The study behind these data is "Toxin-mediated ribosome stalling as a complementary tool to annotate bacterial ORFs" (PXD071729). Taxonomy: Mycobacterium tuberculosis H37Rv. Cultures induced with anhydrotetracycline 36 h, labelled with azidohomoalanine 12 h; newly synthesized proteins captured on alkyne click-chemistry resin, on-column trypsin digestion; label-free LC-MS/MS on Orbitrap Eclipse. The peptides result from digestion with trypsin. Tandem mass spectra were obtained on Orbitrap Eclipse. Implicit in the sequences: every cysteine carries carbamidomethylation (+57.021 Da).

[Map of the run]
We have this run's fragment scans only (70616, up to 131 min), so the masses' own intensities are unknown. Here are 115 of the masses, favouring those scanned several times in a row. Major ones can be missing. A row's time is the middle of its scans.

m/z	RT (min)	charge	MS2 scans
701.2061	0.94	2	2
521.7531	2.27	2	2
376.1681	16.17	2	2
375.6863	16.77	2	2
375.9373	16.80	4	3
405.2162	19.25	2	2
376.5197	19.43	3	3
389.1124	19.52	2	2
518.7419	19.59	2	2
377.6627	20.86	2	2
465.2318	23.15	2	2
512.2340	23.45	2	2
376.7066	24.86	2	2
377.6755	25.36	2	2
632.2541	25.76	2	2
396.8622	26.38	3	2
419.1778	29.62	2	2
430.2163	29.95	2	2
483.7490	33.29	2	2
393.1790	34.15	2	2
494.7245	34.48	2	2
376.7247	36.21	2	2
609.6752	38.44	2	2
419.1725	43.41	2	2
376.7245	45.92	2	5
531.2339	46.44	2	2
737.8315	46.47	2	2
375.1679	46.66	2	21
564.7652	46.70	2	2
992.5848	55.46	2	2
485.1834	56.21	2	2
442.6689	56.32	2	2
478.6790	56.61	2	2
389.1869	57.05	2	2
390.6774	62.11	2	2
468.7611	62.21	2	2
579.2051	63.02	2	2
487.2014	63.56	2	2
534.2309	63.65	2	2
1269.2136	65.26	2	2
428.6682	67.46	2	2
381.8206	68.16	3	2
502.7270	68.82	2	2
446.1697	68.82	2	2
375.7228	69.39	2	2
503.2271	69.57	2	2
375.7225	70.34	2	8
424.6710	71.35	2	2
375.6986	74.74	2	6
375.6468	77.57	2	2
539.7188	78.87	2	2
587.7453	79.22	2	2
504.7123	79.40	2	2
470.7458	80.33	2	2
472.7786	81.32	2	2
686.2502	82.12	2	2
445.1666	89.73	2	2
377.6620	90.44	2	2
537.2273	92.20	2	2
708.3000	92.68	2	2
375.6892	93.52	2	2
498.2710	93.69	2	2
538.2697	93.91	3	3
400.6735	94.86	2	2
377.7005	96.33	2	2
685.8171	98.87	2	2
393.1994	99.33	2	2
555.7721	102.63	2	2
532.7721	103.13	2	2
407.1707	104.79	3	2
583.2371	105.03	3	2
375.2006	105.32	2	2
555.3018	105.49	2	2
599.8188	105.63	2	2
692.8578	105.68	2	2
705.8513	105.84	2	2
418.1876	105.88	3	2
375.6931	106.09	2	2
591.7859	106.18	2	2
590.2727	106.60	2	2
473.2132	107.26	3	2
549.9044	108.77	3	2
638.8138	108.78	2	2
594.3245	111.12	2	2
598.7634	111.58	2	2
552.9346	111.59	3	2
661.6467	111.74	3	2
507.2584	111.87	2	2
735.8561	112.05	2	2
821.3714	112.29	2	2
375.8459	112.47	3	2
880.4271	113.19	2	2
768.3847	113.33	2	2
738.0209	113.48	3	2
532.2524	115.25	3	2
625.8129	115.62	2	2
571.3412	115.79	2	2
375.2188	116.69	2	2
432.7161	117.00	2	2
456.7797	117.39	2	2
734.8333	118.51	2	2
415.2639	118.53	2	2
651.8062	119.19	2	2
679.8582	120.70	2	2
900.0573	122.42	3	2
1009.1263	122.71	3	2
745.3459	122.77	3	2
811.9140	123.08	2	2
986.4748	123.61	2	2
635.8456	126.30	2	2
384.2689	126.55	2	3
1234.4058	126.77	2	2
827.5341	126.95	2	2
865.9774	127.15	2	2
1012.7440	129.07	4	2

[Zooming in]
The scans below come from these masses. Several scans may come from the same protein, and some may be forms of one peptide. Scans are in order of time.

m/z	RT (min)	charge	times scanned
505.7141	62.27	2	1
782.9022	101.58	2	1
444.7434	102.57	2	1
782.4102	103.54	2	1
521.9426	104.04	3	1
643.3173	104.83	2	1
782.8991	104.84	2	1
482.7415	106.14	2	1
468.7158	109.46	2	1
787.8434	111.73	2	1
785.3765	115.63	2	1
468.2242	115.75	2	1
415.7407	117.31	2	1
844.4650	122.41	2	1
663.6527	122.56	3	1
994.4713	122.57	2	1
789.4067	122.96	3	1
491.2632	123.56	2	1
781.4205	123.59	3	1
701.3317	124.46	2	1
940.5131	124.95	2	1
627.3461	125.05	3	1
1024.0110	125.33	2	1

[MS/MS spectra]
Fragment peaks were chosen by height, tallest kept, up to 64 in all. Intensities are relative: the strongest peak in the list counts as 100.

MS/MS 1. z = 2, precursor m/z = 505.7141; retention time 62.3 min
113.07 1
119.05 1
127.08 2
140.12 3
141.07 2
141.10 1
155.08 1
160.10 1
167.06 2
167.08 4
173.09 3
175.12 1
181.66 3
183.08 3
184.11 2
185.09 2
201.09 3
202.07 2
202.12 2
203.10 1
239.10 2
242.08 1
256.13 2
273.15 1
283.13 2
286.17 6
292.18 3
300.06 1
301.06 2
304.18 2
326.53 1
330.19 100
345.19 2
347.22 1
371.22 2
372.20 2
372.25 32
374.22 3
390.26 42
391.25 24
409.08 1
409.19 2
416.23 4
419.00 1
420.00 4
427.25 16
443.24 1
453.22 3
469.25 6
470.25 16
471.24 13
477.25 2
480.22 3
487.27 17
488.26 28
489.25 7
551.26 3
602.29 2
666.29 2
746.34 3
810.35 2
Peptide candidates:
1) EAGSDAASM(ox)R	very likely
Identified fragments:
173.09 a2
175.12 y1
183.08 b2-H2O
201.09 b2
345.19 y3-CH4SO
409.19 y3
480.22 y4
487.27 y5-CH4SO
551.26 y5
602.29 y6-CH4SO
666.29 y6
746.34 y8-CH4SO
810.35 y8

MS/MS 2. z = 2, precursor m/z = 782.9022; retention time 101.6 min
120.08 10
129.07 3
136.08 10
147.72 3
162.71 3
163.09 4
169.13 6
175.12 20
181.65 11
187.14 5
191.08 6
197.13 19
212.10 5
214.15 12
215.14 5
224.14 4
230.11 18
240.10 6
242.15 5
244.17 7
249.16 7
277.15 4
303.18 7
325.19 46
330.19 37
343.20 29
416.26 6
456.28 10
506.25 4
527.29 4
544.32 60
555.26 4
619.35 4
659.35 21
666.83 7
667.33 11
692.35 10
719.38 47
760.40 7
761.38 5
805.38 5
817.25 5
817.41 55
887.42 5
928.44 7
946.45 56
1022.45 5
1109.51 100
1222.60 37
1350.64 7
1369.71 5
Peptide candidates:
1) ITQIYEGTN(deam)QIQR	near certain
Identified fragments:
136.08 Imm-Y
175.12 y1
187.14 a2
197.13 b2-H2O
212.10 TQ-H2O internal
214.15 QI-CO internal
215.14 b2
230.11 TQ internal
242.15 QI internal
249.16 IY-CO internal
277.15 IY internal
303.18 y2
325.19 b3-H2O
343.20 b3
416.26 y3
456.28 b4
527.29 y4-NH3
544.32 y4
555.26 y9++
619.35 b5
659.35 y5
666.83 y11-H2O++
667.33 y11-NH3++
760.40 y6
817.41 y7
928.44 y8-H2O
946.45 y8
1109.51 y9
1222.60 y10
1350.64 y11

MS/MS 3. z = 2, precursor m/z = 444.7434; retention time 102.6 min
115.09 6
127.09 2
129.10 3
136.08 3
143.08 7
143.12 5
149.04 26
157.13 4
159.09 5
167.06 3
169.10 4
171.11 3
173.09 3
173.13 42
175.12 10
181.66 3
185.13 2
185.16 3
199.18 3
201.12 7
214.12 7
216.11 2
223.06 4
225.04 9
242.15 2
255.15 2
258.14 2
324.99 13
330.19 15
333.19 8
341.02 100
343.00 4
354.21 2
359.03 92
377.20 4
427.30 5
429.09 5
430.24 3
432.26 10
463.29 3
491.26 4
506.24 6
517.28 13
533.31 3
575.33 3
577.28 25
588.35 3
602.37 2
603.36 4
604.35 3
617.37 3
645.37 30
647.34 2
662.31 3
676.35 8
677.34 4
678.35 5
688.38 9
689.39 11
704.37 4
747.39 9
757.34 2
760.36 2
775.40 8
Peptide candidates:
1) LAESAELR	likely
Identified fragments:
157.13 a2
175.12 y1
185.13 b2
575.33 y5
704.37 y6
775.40 y7
Likely co-fragmented peptide: AAAVAEAMR/2 at m/z 445.23, with b2 143.08, b3 214.12, y3 377.20, y4 506.24, y5 577.28, y6 676.35, y7 747.39

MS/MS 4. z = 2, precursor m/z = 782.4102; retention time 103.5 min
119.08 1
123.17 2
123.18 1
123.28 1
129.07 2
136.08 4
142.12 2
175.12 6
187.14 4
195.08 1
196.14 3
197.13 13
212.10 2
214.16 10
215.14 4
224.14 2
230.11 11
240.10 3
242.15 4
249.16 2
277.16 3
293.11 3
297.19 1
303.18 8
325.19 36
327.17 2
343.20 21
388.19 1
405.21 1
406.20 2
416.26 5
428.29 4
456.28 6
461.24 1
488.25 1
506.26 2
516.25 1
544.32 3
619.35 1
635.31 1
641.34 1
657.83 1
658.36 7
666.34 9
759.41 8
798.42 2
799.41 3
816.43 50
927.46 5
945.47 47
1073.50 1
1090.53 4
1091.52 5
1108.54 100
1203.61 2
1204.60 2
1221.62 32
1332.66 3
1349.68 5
Compared with scan 2, the neutral mass is about 0.98 Da lighter. The peaks in common include scan 2's b2, b3, b4, b5, y1, y2, y3 and y4. Shifted by that mass: that scan's y5 to 658.36, y6 to 759.41, y7 to 816.43, y8 to 945.47, y9 to 1108.54.
Peptide candidates:
1) ITQIYEGTNQIQR	near certain
Identified fragments:
136.08 Imm-Y
175.12 y1
187.14 a2
197.13 b2-H2O
212.10 TQ-H2O internal
214.16 QI-CO internal
215.14 b2
230.11 TQ internal
242.15 QI internal
249.16 IY-CO internal
277.16 IY internal
293.11 YE internal
303.18 y2
325.19 b3-H2O
343.20 b3
388.19 IYE-H2O internal
405.21 QIY internal
406.20 IYE internal
416.26 y3
428.29 a4
456.28 b4
506.26 TQIY internal
544.32 y4
619.35 b5
641.34 y5-NH3
658.36 y5
666.34 y11-H2O++
759.41 y6
798.42 y7-H2O
799.41 y7-NH3
816.43 y7
927.46 y8-H2O
945.47 y8
1090.53 y9-H2O
1091.52 y9-NH3
1108.54 y9
1203.61 y10-H2O
1204.60 y10-NH3
1221.62 y10
1332.66 y11-NH3
1349.68 y11

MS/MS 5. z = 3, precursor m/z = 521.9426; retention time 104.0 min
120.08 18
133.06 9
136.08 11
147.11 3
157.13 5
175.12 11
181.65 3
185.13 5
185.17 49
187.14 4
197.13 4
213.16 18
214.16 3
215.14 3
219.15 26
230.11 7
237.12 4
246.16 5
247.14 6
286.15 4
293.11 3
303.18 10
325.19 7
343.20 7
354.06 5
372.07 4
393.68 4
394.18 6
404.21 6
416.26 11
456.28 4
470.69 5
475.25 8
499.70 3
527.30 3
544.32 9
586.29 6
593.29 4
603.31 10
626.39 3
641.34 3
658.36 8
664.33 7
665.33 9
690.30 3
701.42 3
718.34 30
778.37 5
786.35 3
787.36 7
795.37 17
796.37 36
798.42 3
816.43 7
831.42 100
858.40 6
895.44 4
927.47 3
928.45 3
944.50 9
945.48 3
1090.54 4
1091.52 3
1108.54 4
The same neutral mass as scan 4, at another charge. Recurring here: scan 4's y1, y2, y3, y4, y5, y7, y8 and y9.
Peptide candidates:
1) ITQIYEGTNQIQR	near certain
Identified fragments:
136.08 Imm-Y
175.12 y1
187.14 a2
197.13 b2-H2O
215.14 b2
286.15 y2-NH3
303.18 y2
325.19 b3-H2O
343.20 b3
416.26 y3
456.28 b4
527.30 y4-NH3
544.32 y4
641.34 y5-NH3
658.36 y5
798.42 y7-H2O
816.43 y7
927.47 y8-H2O
928.45 y8-NH3
945.48 y8
1090.54 y9-H2O
1108.54 y9

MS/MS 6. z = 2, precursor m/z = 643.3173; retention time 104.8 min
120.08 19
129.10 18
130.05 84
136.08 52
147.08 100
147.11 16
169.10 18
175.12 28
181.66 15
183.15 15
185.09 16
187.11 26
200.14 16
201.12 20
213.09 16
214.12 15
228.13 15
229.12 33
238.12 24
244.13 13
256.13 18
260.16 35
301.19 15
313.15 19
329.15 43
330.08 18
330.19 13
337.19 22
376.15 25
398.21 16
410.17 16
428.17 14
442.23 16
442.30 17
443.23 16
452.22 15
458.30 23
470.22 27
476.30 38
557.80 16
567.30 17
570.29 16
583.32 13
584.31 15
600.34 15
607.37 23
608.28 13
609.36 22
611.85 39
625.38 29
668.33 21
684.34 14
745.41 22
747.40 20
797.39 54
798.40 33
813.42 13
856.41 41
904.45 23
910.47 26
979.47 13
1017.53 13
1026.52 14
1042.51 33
Peptide candidates:
1) SGVSVTFSGDTTK	toss-up
Identified fragments:
120.08 Imm-F
129.10 y1-H2O
147.11 y1
244.13 b3
313.15 b4-H2O
608.28 y6
856.41 y8
1042.51 y10

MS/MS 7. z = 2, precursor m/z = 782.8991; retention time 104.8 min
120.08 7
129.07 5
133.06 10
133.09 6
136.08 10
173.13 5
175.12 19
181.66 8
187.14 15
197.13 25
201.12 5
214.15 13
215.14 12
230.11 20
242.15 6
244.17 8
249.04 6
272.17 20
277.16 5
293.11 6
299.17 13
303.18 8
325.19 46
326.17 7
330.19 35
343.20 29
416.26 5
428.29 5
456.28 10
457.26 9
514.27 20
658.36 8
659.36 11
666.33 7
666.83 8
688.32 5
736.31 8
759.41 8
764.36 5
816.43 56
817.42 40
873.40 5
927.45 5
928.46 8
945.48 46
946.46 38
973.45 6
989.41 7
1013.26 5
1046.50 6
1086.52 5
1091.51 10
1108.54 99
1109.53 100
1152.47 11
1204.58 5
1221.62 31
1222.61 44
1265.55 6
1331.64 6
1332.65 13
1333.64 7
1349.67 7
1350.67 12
Peptide candidates: unknown

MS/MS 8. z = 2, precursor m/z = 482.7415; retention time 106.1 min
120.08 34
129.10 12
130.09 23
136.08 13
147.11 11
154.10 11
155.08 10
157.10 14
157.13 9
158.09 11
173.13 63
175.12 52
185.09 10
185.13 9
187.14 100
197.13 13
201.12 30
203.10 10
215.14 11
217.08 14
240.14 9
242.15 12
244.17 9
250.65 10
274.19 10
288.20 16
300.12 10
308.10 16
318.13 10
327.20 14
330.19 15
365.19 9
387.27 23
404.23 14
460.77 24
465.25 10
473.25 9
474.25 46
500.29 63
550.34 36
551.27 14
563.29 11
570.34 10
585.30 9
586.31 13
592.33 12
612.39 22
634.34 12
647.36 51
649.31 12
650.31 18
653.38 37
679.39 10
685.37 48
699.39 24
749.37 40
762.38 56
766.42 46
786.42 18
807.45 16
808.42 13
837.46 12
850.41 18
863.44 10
Peptide candidates:
1) TTDFPVER	near certain
Identified fragments:
120.08 Imm-F
158.09 y1-NH3
175.12 y1
185.09 b2-H2O
203.10 b2
250.65 y4++
300.12 b3-H2O
318.13 b3
500.29 y4
647.36 y5
762.38 y6
863.44 y7

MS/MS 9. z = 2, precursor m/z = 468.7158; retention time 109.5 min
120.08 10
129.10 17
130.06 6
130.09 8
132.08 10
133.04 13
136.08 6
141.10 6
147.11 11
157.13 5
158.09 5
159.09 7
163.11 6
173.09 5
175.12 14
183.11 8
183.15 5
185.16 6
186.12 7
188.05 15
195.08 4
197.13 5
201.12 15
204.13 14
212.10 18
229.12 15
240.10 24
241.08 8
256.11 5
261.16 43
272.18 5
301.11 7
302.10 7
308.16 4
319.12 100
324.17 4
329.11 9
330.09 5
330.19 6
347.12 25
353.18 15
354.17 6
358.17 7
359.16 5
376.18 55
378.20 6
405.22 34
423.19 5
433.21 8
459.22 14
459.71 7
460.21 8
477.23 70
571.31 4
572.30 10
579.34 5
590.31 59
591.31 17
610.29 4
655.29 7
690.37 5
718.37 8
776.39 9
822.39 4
Peptide candidates:
1) CWITN(deam)GGK	near certain
Identified fragments:
129.10 y1-H2O
130.09 y1-NH3
133.04 a1
147.11 y1
159.09 Imm-W
186.12 y2-H2O
204.13 y2
261.16 y3
319.12 a2
329.11 b2-H2O
347.12 b2
358.17 y4-H2O
359.16 y4-NH3
376.18 y4
459.22 y5-H2O
459.71 p-H2O++
477.23 y5
572.30 y6-H2O
590.31 y6
776.39 y7

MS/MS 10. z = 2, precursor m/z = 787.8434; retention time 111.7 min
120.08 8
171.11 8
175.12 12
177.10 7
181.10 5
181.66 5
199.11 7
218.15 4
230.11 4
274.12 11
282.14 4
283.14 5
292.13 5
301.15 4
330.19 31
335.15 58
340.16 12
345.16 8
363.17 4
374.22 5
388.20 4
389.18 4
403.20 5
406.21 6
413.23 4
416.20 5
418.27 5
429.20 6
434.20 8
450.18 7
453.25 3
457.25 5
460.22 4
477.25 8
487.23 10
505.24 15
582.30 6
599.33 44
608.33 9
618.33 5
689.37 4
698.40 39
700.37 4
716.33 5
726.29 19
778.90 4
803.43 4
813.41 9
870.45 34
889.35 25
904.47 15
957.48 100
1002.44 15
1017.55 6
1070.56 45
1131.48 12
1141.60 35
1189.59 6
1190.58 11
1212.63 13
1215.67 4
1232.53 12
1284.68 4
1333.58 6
Peptide candidates:
1) GSPTTELYFEN(deam)CR	near certain
Identified fragments:
120.08 Imm-F
175.12 y1
335.15 y2
429.20 PTTE internal
450.18 y3
726.29 y5
889.35 y6
1002.44 y7
1131.48 y8
1232.53 y9
1333.58 y10

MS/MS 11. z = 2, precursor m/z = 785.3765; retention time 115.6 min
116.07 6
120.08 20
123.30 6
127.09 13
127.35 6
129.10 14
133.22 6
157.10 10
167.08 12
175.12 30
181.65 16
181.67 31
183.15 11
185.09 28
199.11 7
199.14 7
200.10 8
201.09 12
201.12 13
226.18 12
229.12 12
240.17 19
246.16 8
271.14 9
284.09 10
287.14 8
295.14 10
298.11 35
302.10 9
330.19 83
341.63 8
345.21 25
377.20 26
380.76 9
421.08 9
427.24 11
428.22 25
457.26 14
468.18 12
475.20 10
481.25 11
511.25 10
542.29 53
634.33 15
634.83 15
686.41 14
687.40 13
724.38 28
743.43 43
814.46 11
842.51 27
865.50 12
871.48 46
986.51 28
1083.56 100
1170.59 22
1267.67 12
Peptide candidates:
1) EGDPSPDGAGPLVMAR isolated at M+1	near certain
Identified fragments:
157.10 PS-CO internal
167.08 PS-H2O internal
175.12 y1
185.09 PS internal
246.16 y2
284.09 b3-H2O
302.10 b3
377.20 y3
468.18 b5-H2O
542.29 y11++
634.33 y13++
686.41 y6
743.43 y7
814.46 y8
871.48 y9
986.51 y10
1083.56 y11
1170.59 y12
1267.67 y13

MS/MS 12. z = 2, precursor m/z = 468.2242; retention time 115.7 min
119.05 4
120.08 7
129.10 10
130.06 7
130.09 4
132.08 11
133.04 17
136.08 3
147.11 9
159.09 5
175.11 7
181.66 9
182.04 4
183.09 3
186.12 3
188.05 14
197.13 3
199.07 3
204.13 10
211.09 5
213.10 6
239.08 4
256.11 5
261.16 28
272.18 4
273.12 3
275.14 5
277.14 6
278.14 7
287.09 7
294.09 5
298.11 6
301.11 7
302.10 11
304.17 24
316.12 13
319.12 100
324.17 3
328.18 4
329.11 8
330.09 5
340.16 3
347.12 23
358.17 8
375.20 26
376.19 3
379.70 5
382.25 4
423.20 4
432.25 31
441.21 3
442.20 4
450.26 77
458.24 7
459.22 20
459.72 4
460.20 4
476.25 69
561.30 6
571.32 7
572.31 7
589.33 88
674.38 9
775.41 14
Against scan 9, this peptide measures about 0.98 Da lighter. Recurring here: scan 9's b2, y1, y2 and y3. Shifted by that mass: scan 9's y4 to 375.20, y5 to 476.25, y6 to 589.33, y7 to 775.41.
Peptide candidates:
1) CWITNGGK	near certain
Identified fragments:
129.10 y1-H2O
130.09 y1-NH3
133.04 a1
147.11 y1
159.09 Imm-W
186.12 y2-H2O
204.13 y2
261.16 y3
273.12 TNG internal
319.12 a2
329.11 b2-H2O
347.12 b2
358.17 y4-NH3
375.20 y4
379.70 y7-NH3++
458.24 y5-H2O
459.22 p-H2O++
459.72 p-NH3++
460.20 b3
476.25 y5
571.32 y6-H2O
572.31 y6-NH3
589.33 y6
775.41 y7

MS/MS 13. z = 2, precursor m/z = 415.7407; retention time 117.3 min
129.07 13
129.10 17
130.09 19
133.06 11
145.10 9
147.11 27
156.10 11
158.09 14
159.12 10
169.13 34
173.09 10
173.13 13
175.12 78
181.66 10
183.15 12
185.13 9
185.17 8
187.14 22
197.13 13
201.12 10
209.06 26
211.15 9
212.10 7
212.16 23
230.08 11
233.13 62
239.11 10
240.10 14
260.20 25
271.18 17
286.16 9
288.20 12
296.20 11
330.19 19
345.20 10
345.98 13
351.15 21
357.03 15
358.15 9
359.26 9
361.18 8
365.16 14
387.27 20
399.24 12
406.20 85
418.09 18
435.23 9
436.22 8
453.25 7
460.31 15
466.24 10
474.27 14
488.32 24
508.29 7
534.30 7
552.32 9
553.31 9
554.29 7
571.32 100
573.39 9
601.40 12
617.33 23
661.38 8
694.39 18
Peptide candidates:
1) DNLTVLR	near certain
Identified fragments:
158.09 y1-NH3
175.12 y1
230.08 b2
271.18 y2-NH3
288.20 y2
387.27 y3
488.32 y4
601.40 y5

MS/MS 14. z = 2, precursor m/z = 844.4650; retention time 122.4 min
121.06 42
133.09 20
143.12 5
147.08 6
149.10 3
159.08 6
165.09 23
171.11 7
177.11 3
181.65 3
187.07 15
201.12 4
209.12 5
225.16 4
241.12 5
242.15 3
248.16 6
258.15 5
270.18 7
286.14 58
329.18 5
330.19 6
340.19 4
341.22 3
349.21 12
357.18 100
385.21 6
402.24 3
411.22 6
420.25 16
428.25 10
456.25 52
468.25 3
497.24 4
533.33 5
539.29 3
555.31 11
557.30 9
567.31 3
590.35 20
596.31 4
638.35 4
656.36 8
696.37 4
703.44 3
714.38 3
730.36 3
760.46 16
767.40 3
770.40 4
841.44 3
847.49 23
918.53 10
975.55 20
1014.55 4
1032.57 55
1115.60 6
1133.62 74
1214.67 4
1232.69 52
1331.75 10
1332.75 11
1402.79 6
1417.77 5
Peptide candidates:
1) DAVAVVTGGASGLGLATTK	near certain
Identified fragments:
143.12 AV-CO internal
159.08 a2
171.11 AV internal
187.07 b2
201.12 VT internal
242.15 AVA internal
248.16 y2
258.15 a3
270.18 VAV internal
286.14 b3
329.18 a4
341.22 AVAV internal
349.21 y3
357.18 b4
402.24 y4-H2O
420.25 y4
428.25 a5
456.25 b5
533.33 y5
555.31 b6
567.31 y13++
590.35 y6
638.35 b7-H2O
656.36 b7
703.44 y7
760.46 y8
770.40 b9
841.44 b10
847.49 y9
918.53 y10
975.55 y11
1014.55 y12-H2O
1032.57 y12
1115.60 y13-H2O
1133.62 y13
1214.67 y14-H2O
1232.69 y14
1331.75 y15
1332.75 y15 iso1
1402.79 y16

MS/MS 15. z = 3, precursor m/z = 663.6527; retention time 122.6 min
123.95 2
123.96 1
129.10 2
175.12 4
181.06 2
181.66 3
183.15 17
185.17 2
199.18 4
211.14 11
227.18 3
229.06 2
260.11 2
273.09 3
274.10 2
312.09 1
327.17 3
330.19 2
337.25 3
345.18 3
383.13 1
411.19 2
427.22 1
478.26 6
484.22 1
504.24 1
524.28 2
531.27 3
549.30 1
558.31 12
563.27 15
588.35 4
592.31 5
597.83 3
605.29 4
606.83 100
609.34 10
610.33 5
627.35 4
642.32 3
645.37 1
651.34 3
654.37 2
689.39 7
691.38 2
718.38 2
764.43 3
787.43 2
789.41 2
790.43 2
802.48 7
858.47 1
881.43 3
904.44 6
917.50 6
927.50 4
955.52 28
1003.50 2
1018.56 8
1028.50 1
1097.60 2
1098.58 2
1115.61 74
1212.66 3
Peptide candidates:
1) CVVNGPQETVDALTEEAR isolated at M+1	very likely
Identified fragments:
175.12 y1
260.11 b2
504.24 y4
605.29 y5
718.38 y6
789.41 y7
904.44 y8
1003.50 y9

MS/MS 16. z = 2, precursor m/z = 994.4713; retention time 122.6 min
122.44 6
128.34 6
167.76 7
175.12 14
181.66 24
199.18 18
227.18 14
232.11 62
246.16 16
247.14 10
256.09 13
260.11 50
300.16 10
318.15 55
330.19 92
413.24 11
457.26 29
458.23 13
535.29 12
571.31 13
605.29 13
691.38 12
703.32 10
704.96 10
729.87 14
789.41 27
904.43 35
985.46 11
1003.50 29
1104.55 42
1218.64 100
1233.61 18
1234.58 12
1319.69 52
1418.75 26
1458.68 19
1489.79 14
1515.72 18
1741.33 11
Peptide candidates:
1) CVVNGPQETVDALTEEAR	near certain
Identified fragments:
175.12 y1
232.11 a2
246.16 y2
260.11 b2
300.16 DAL internal
458.23 QETV internal
605.29 y5
729.87 y13++
789.41 y7
904.43 y8
985.46 b9
1003.50 y9
1104.55 y10
1233.61 y11
1458.68 y13
1515.72 y14

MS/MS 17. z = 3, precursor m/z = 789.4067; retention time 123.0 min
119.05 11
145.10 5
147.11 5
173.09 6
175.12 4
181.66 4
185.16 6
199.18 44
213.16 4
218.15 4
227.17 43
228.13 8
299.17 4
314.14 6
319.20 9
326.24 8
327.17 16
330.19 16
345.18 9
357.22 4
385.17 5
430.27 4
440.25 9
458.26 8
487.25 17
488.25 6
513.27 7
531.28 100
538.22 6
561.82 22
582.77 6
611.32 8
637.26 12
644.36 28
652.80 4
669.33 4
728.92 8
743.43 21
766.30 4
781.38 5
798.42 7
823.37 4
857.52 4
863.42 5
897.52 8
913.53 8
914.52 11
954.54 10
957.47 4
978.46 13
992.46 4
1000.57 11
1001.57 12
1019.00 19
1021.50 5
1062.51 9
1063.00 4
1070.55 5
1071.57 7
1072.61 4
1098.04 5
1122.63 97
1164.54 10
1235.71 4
Peptide candidates:
1) ILVQANEAETTTASGLVIPDTAK and an aluminium ion in place of three protons (+23.958 Da), position not fixed by the fragments	very likely
Identified fragments:
147.11 y1
199.18 a2
218.15 y2
227.17 b2
299.17 VQA internal
314.14 PDT internal
319.20 y3
326.24 b3
385.17 PDTA internal
513.27 y5-H2O
531.28 y5
644.36 y6
743.43 y7
863.42 b8
913.53 y9
992.46 b9
1000.57 y10
1001.57 y10 iso1

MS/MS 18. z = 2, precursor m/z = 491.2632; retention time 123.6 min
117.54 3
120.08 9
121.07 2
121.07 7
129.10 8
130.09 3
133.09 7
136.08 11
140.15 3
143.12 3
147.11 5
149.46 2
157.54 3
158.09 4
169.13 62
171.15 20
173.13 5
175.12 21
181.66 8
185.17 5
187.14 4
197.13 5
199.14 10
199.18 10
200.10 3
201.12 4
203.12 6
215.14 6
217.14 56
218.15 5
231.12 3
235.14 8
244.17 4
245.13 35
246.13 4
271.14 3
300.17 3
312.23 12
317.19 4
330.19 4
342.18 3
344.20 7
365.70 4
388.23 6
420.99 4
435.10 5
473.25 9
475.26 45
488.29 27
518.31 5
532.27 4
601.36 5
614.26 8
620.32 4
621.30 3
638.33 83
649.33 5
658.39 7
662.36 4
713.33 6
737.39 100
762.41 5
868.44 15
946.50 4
Peptide candidates:
1) LMVYSAAAR	near certain
Identified fragments:
136.08 Imm-Y
158.09 y1-NH3
175.12 y1
203.12 MV-CO internal
217.14 a2
231.12 MV internal
245.13 b2
317.19 y3
344.20 b3
388.23 y4
475.26 y5
620.32 y6-H2O
621.30 y6-NH3
638.33 y6
737.39 y7
868.44 y8
Likely co-fragmented peptide: VVLITGGSSGIGAAAAK/3 at m/z 491.29, with y1 147.11, b2 199.14, y2 218.15, b3 312.23, y6 488.29, y8 658.39, y12 946.50

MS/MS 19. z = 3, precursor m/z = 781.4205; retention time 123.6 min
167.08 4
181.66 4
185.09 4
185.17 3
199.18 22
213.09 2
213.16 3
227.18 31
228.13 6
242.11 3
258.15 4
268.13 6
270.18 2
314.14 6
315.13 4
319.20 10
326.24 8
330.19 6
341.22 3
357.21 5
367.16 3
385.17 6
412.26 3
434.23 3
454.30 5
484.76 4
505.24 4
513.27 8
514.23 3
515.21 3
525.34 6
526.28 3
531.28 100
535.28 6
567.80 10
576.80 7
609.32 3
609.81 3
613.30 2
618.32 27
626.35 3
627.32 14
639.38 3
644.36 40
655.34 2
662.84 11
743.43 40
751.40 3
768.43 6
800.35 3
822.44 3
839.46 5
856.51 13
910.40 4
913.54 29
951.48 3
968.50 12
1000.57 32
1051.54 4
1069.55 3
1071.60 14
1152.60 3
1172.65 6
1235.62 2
Relative to scan 17, this peptide measures about 23.96 Da lighter. The peaks in common include scan 17's b2, b3, y3, y5, y6, y7, y9 and y10. Moved by the same mass: that scan's b8 to 839.46, b9 to 968.50.
Peptide candidates:
1) ILVQANEAETTTASGLVIPDTAK	near certain
Identified fragments:
185.09 PD-CO internal
185.17 LV-CO internal
199.18 a2
213.09 PD internal
213.16 LV internal
227.18 b2
228.13 VQ internal
258.15 SGL internal
270.18 GLV internal
314.14 PDT internal
315.13 ANE internal
319.20 y3
326.24 b3
341.22 LVQ internal
357.21 SGLV internal
385.17 PDTA internal
412.26 LVQA internal
434.23 y4
454.30 b4
513.27 y5-H2O
525.34 b5
531.28 y5
626.35 y6-H2O
639.38 b6
644.36 y6
743.43 y7
751.40 b7-NH3
768.43 b7
822.44 b8-NH3
839.46 b8
856.51 y8
913.54 y9
951.48 b9-NH3
968.50 b9
1000.57 y10
1051.54 b10-H2O
1069.55 b10
1071.60 y11
1172.65 y12

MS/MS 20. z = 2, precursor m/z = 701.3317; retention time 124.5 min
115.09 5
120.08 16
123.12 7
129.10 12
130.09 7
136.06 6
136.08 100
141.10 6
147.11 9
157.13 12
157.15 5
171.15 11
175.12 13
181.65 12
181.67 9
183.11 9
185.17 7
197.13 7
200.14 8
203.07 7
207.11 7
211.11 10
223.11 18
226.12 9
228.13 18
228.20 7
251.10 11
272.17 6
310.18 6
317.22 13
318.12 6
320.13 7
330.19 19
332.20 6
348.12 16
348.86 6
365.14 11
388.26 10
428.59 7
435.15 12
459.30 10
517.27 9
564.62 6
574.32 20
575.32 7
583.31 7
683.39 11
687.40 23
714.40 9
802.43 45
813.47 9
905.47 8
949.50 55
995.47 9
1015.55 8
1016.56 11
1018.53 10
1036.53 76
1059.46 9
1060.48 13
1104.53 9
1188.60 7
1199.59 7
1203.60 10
Peptide candidates:
1) DSYSFDIDAAGLK	near certain
Identified fragments:
120.08 Imm-F
129.10 y1-H2O
130.09 y1-NH3
136.08 Imm-Y
147.11 y1
203.07 b2
223.11 SY-CO internal
251.10 SY internal
317.22 y3
348.12 b3-H2O
388.26 y4
435.15 b4-H2O
459.30 y5
574.32 y6
687.40 y7
802.43 y8
949.50 y9
1018.53 y10-H2O
1036.53 y10
1199.59 y11

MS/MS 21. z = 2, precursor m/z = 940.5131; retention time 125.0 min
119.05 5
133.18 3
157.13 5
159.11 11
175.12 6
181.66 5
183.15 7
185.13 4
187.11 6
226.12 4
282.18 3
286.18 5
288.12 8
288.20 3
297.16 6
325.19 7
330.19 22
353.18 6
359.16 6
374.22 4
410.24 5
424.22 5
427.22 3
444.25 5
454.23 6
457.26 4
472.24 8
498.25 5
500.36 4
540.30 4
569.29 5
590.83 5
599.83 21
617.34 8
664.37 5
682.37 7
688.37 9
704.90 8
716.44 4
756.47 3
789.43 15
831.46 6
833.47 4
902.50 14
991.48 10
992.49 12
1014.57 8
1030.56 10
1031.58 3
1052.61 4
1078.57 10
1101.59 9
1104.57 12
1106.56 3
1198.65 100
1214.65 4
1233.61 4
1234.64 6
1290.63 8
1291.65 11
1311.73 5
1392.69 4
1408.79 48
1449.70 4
Peptide candidates:
1) ALTGEPLPAQLTATAAAQR	near certain
Identified fragments:
157.13 a2
175.12 y1
185.13 b2
282.18 LPA internal
286.18 b3
288.12 TGE internal
297.16 PAQ internal
325.19 b4-H2O
374.22 y3
444.25 a5
454.23 b5-H2O
472.24 b5
569.29 b6
590.83 y12-H2O++
599.83 y12++
617.34 y6
664.37 b7-H2O
682.37 b7
688.37 y7
704.90 y14++
789.43 y8
902.50 y9
1030.56 y10
1101.59 y11
1198.65 y12
1311.73 y13
1408.79 y14
Likely co-fragmented peptide: SVEDGTGELCDTDLVLR/2 at m/z 939.94, with b2 187.11, y2 288.20, y4 500.36, y7 831.46, y8 991.48, y9 1104.57, y10 1233.61

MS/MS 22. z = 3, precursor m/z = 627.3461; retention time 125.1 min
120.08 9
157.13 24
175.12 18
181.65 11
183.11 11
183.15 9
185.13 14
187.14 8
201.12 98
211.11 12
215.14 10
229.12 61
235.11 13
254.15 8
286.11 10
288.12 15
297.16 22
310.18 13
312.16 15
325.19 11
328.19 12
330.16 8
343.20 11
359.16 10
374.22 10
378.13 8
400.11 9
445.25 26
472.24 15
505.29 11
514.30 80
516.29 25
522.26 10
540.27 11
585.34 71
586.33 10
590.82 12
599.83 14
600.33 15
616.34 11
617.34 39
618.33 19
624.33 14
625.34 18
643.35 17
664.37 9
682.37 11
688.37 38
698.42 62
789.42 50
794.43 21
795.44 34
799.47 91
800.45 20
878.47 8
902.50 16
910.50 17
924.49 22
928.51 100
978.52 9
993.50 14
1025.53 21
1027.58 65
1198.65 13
Same neutral mass as scan 21, at another charge and at about the same time. Recurring here: that scan's y1, y3, y6, y7, y8, y9, y12 and y12++.
Peptide candidates:
1) ALTGEPLPAQLTATAAAQR	near certain
Identified fragments:
157.13 a2
175.12 y1
185.13 b2
288.12 TGE internal
297.16 PAQ internal
325.19 b4-H2O
343.20 b4
374.22 y3
445.25 y4
472.24 b5
516.29 y5
590.82 y12-H2O++
599.83 y12++
600.33 y12++ iso1
617.34 y6
664.37 b7-H2O
682.37 b7
688.37 y7
789.42 y8
902.50 y9
978.52 b10
1198.65 y12

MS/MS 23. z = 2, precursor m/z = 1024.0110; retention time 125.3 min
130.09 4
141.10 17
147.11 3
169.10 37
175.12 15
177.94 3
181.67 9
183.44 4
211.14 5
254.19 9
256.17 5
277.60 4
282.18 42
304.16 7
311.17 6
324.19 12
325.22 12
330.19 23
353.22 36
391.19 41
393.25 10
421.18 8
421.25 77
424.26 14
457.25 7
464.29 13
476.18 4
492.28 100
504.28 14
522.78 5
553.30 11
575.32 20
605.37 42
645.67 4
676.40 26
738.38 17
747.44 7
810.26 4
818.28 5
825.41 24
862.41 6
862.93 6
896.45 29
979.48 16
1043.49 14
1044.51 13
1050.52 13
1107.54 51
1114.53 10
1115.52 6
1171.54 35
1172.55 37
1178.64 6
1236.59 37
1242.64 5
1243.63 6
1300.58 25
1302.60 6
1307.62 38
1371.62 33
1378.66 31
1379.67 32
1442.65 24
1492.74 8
Peptide candidates:
1) (pyro)-QVLPALAAEGAM(ox)ASYALSER	near certain
Identified fragments:
141.10 PA-CO internal
169.10 PA internal
175.12 y1
211.14 LP internal
256.17 ALA internal
282.18 LPA internal
304.16 y2
324.19 b3
353.22 PALA internal
391.19 y3
393.25 a4
421.25 b4
424.26 PALAA internal
464.29 a5
492.28 b5
504.28 y4
553.30 PALAAE internal
575.32 y5
605.37 b6
676.40 b7
738.38 y6
747.44 b8
825.41 y7
862.41 y17++
896.45 y8
979.48 y9-CH4SO
1043.49 y9
1050.52 y10-CH4SO
1107.54 y11-CH4SO
1114.53 y10
1171.54 y11
1172.55 y11 iso1
1236.59 y12-CH4SO
1300.58 y12
1307.62 y13-CH4SO
1371.62 y13
1378.66 y14-CH4SO
1379.67 y14-CH4SO iso1
1442.65 y14

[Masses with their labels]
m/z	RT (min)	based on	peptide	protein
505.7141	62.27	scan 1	EAGSDAASM(ox)R	fadE25
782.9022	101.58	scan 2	ITQIYEGTN(deam)QIQR	fadE25
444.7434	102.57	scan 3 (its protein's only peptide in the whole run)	LAESAELR (uncertain)	HTH cro/C1-type domain-containing protein (I6XEH5), if the peptide is right (rests on one peptide)
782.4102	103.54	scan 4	ITQIYEGTNQIQR	fadE25
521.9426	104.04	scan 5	ITQIYEGTNQIQR	fadE25
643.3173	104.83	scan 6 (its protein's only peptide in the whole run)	SGVSVTFSGDTTK (uncertain)	atsH, if the peptide is right (rests on one peptide)
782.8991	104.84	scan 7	no label	-
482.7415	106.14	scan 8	TTDFPVER	fadE25
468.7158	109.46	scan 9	CWITN(deam)GGK	fadE25
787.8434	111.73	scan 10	GSPTTELYFEN(deam)CR	fadE25
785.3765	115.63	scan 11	EGDPSPDGAGPLVMAR isolated at M+1	proS
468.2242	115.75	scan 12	CWITNGGK	fadE25
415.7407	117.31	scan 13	DNLTVLR	rmlB
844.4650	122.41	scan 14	DAVAVVTGGASGLGLATTK	Rv1144
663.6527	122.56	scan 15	CVVNGPQETVDALTEEAR isolated at M+1	Conserved alanine and glycine and valine rich protein (I6XF31)
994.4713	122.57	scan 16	CVVNGPQETVDALTEEAR	Conserved alanine and glycine and valine rich protein (I6XF31)
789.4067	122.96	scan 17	ILVQANEAETTTASGLVIPDTAK with an aluminium ion in place of three protons (+23.958 Da) (unlocalised)	groES
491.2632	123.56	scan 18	LMVYSAAAR	fadE25
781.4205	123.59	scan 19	ILVQANEAETTTASGLVIPDTAK	groES
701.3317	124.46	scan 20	DSYSFDIDAAGLK	proS
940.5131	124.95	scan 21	ALTGEPLPAQLTATAAAQR	Rv1148c (or a close relative)
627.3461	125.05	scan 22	ALTGEPLPAQLTATAAAQR	Rv1148c (or a close relative)
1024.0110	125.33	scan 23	(pyro)-QVLPALAAEGAM(ox)ASYALSER	fadE25

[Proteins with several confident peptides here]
- Scans 1, 2, 4, 5, 8, 9, 10, 12, 18 and 23: 7 peptides of Probable acyl-CoA dehydrogenase FadE25 (fadE25, P9WQG1). These scans cover residues 118-147, 164-171, 215-227, 306-314, 354-361 and 368-380 of its 389 residues.
- Scans 11 and 20: 2 peptides of Proline--tRNA ligase (proS, P9WFT9). These scans cover residues 161-173 and 404-419 of its 582 residues.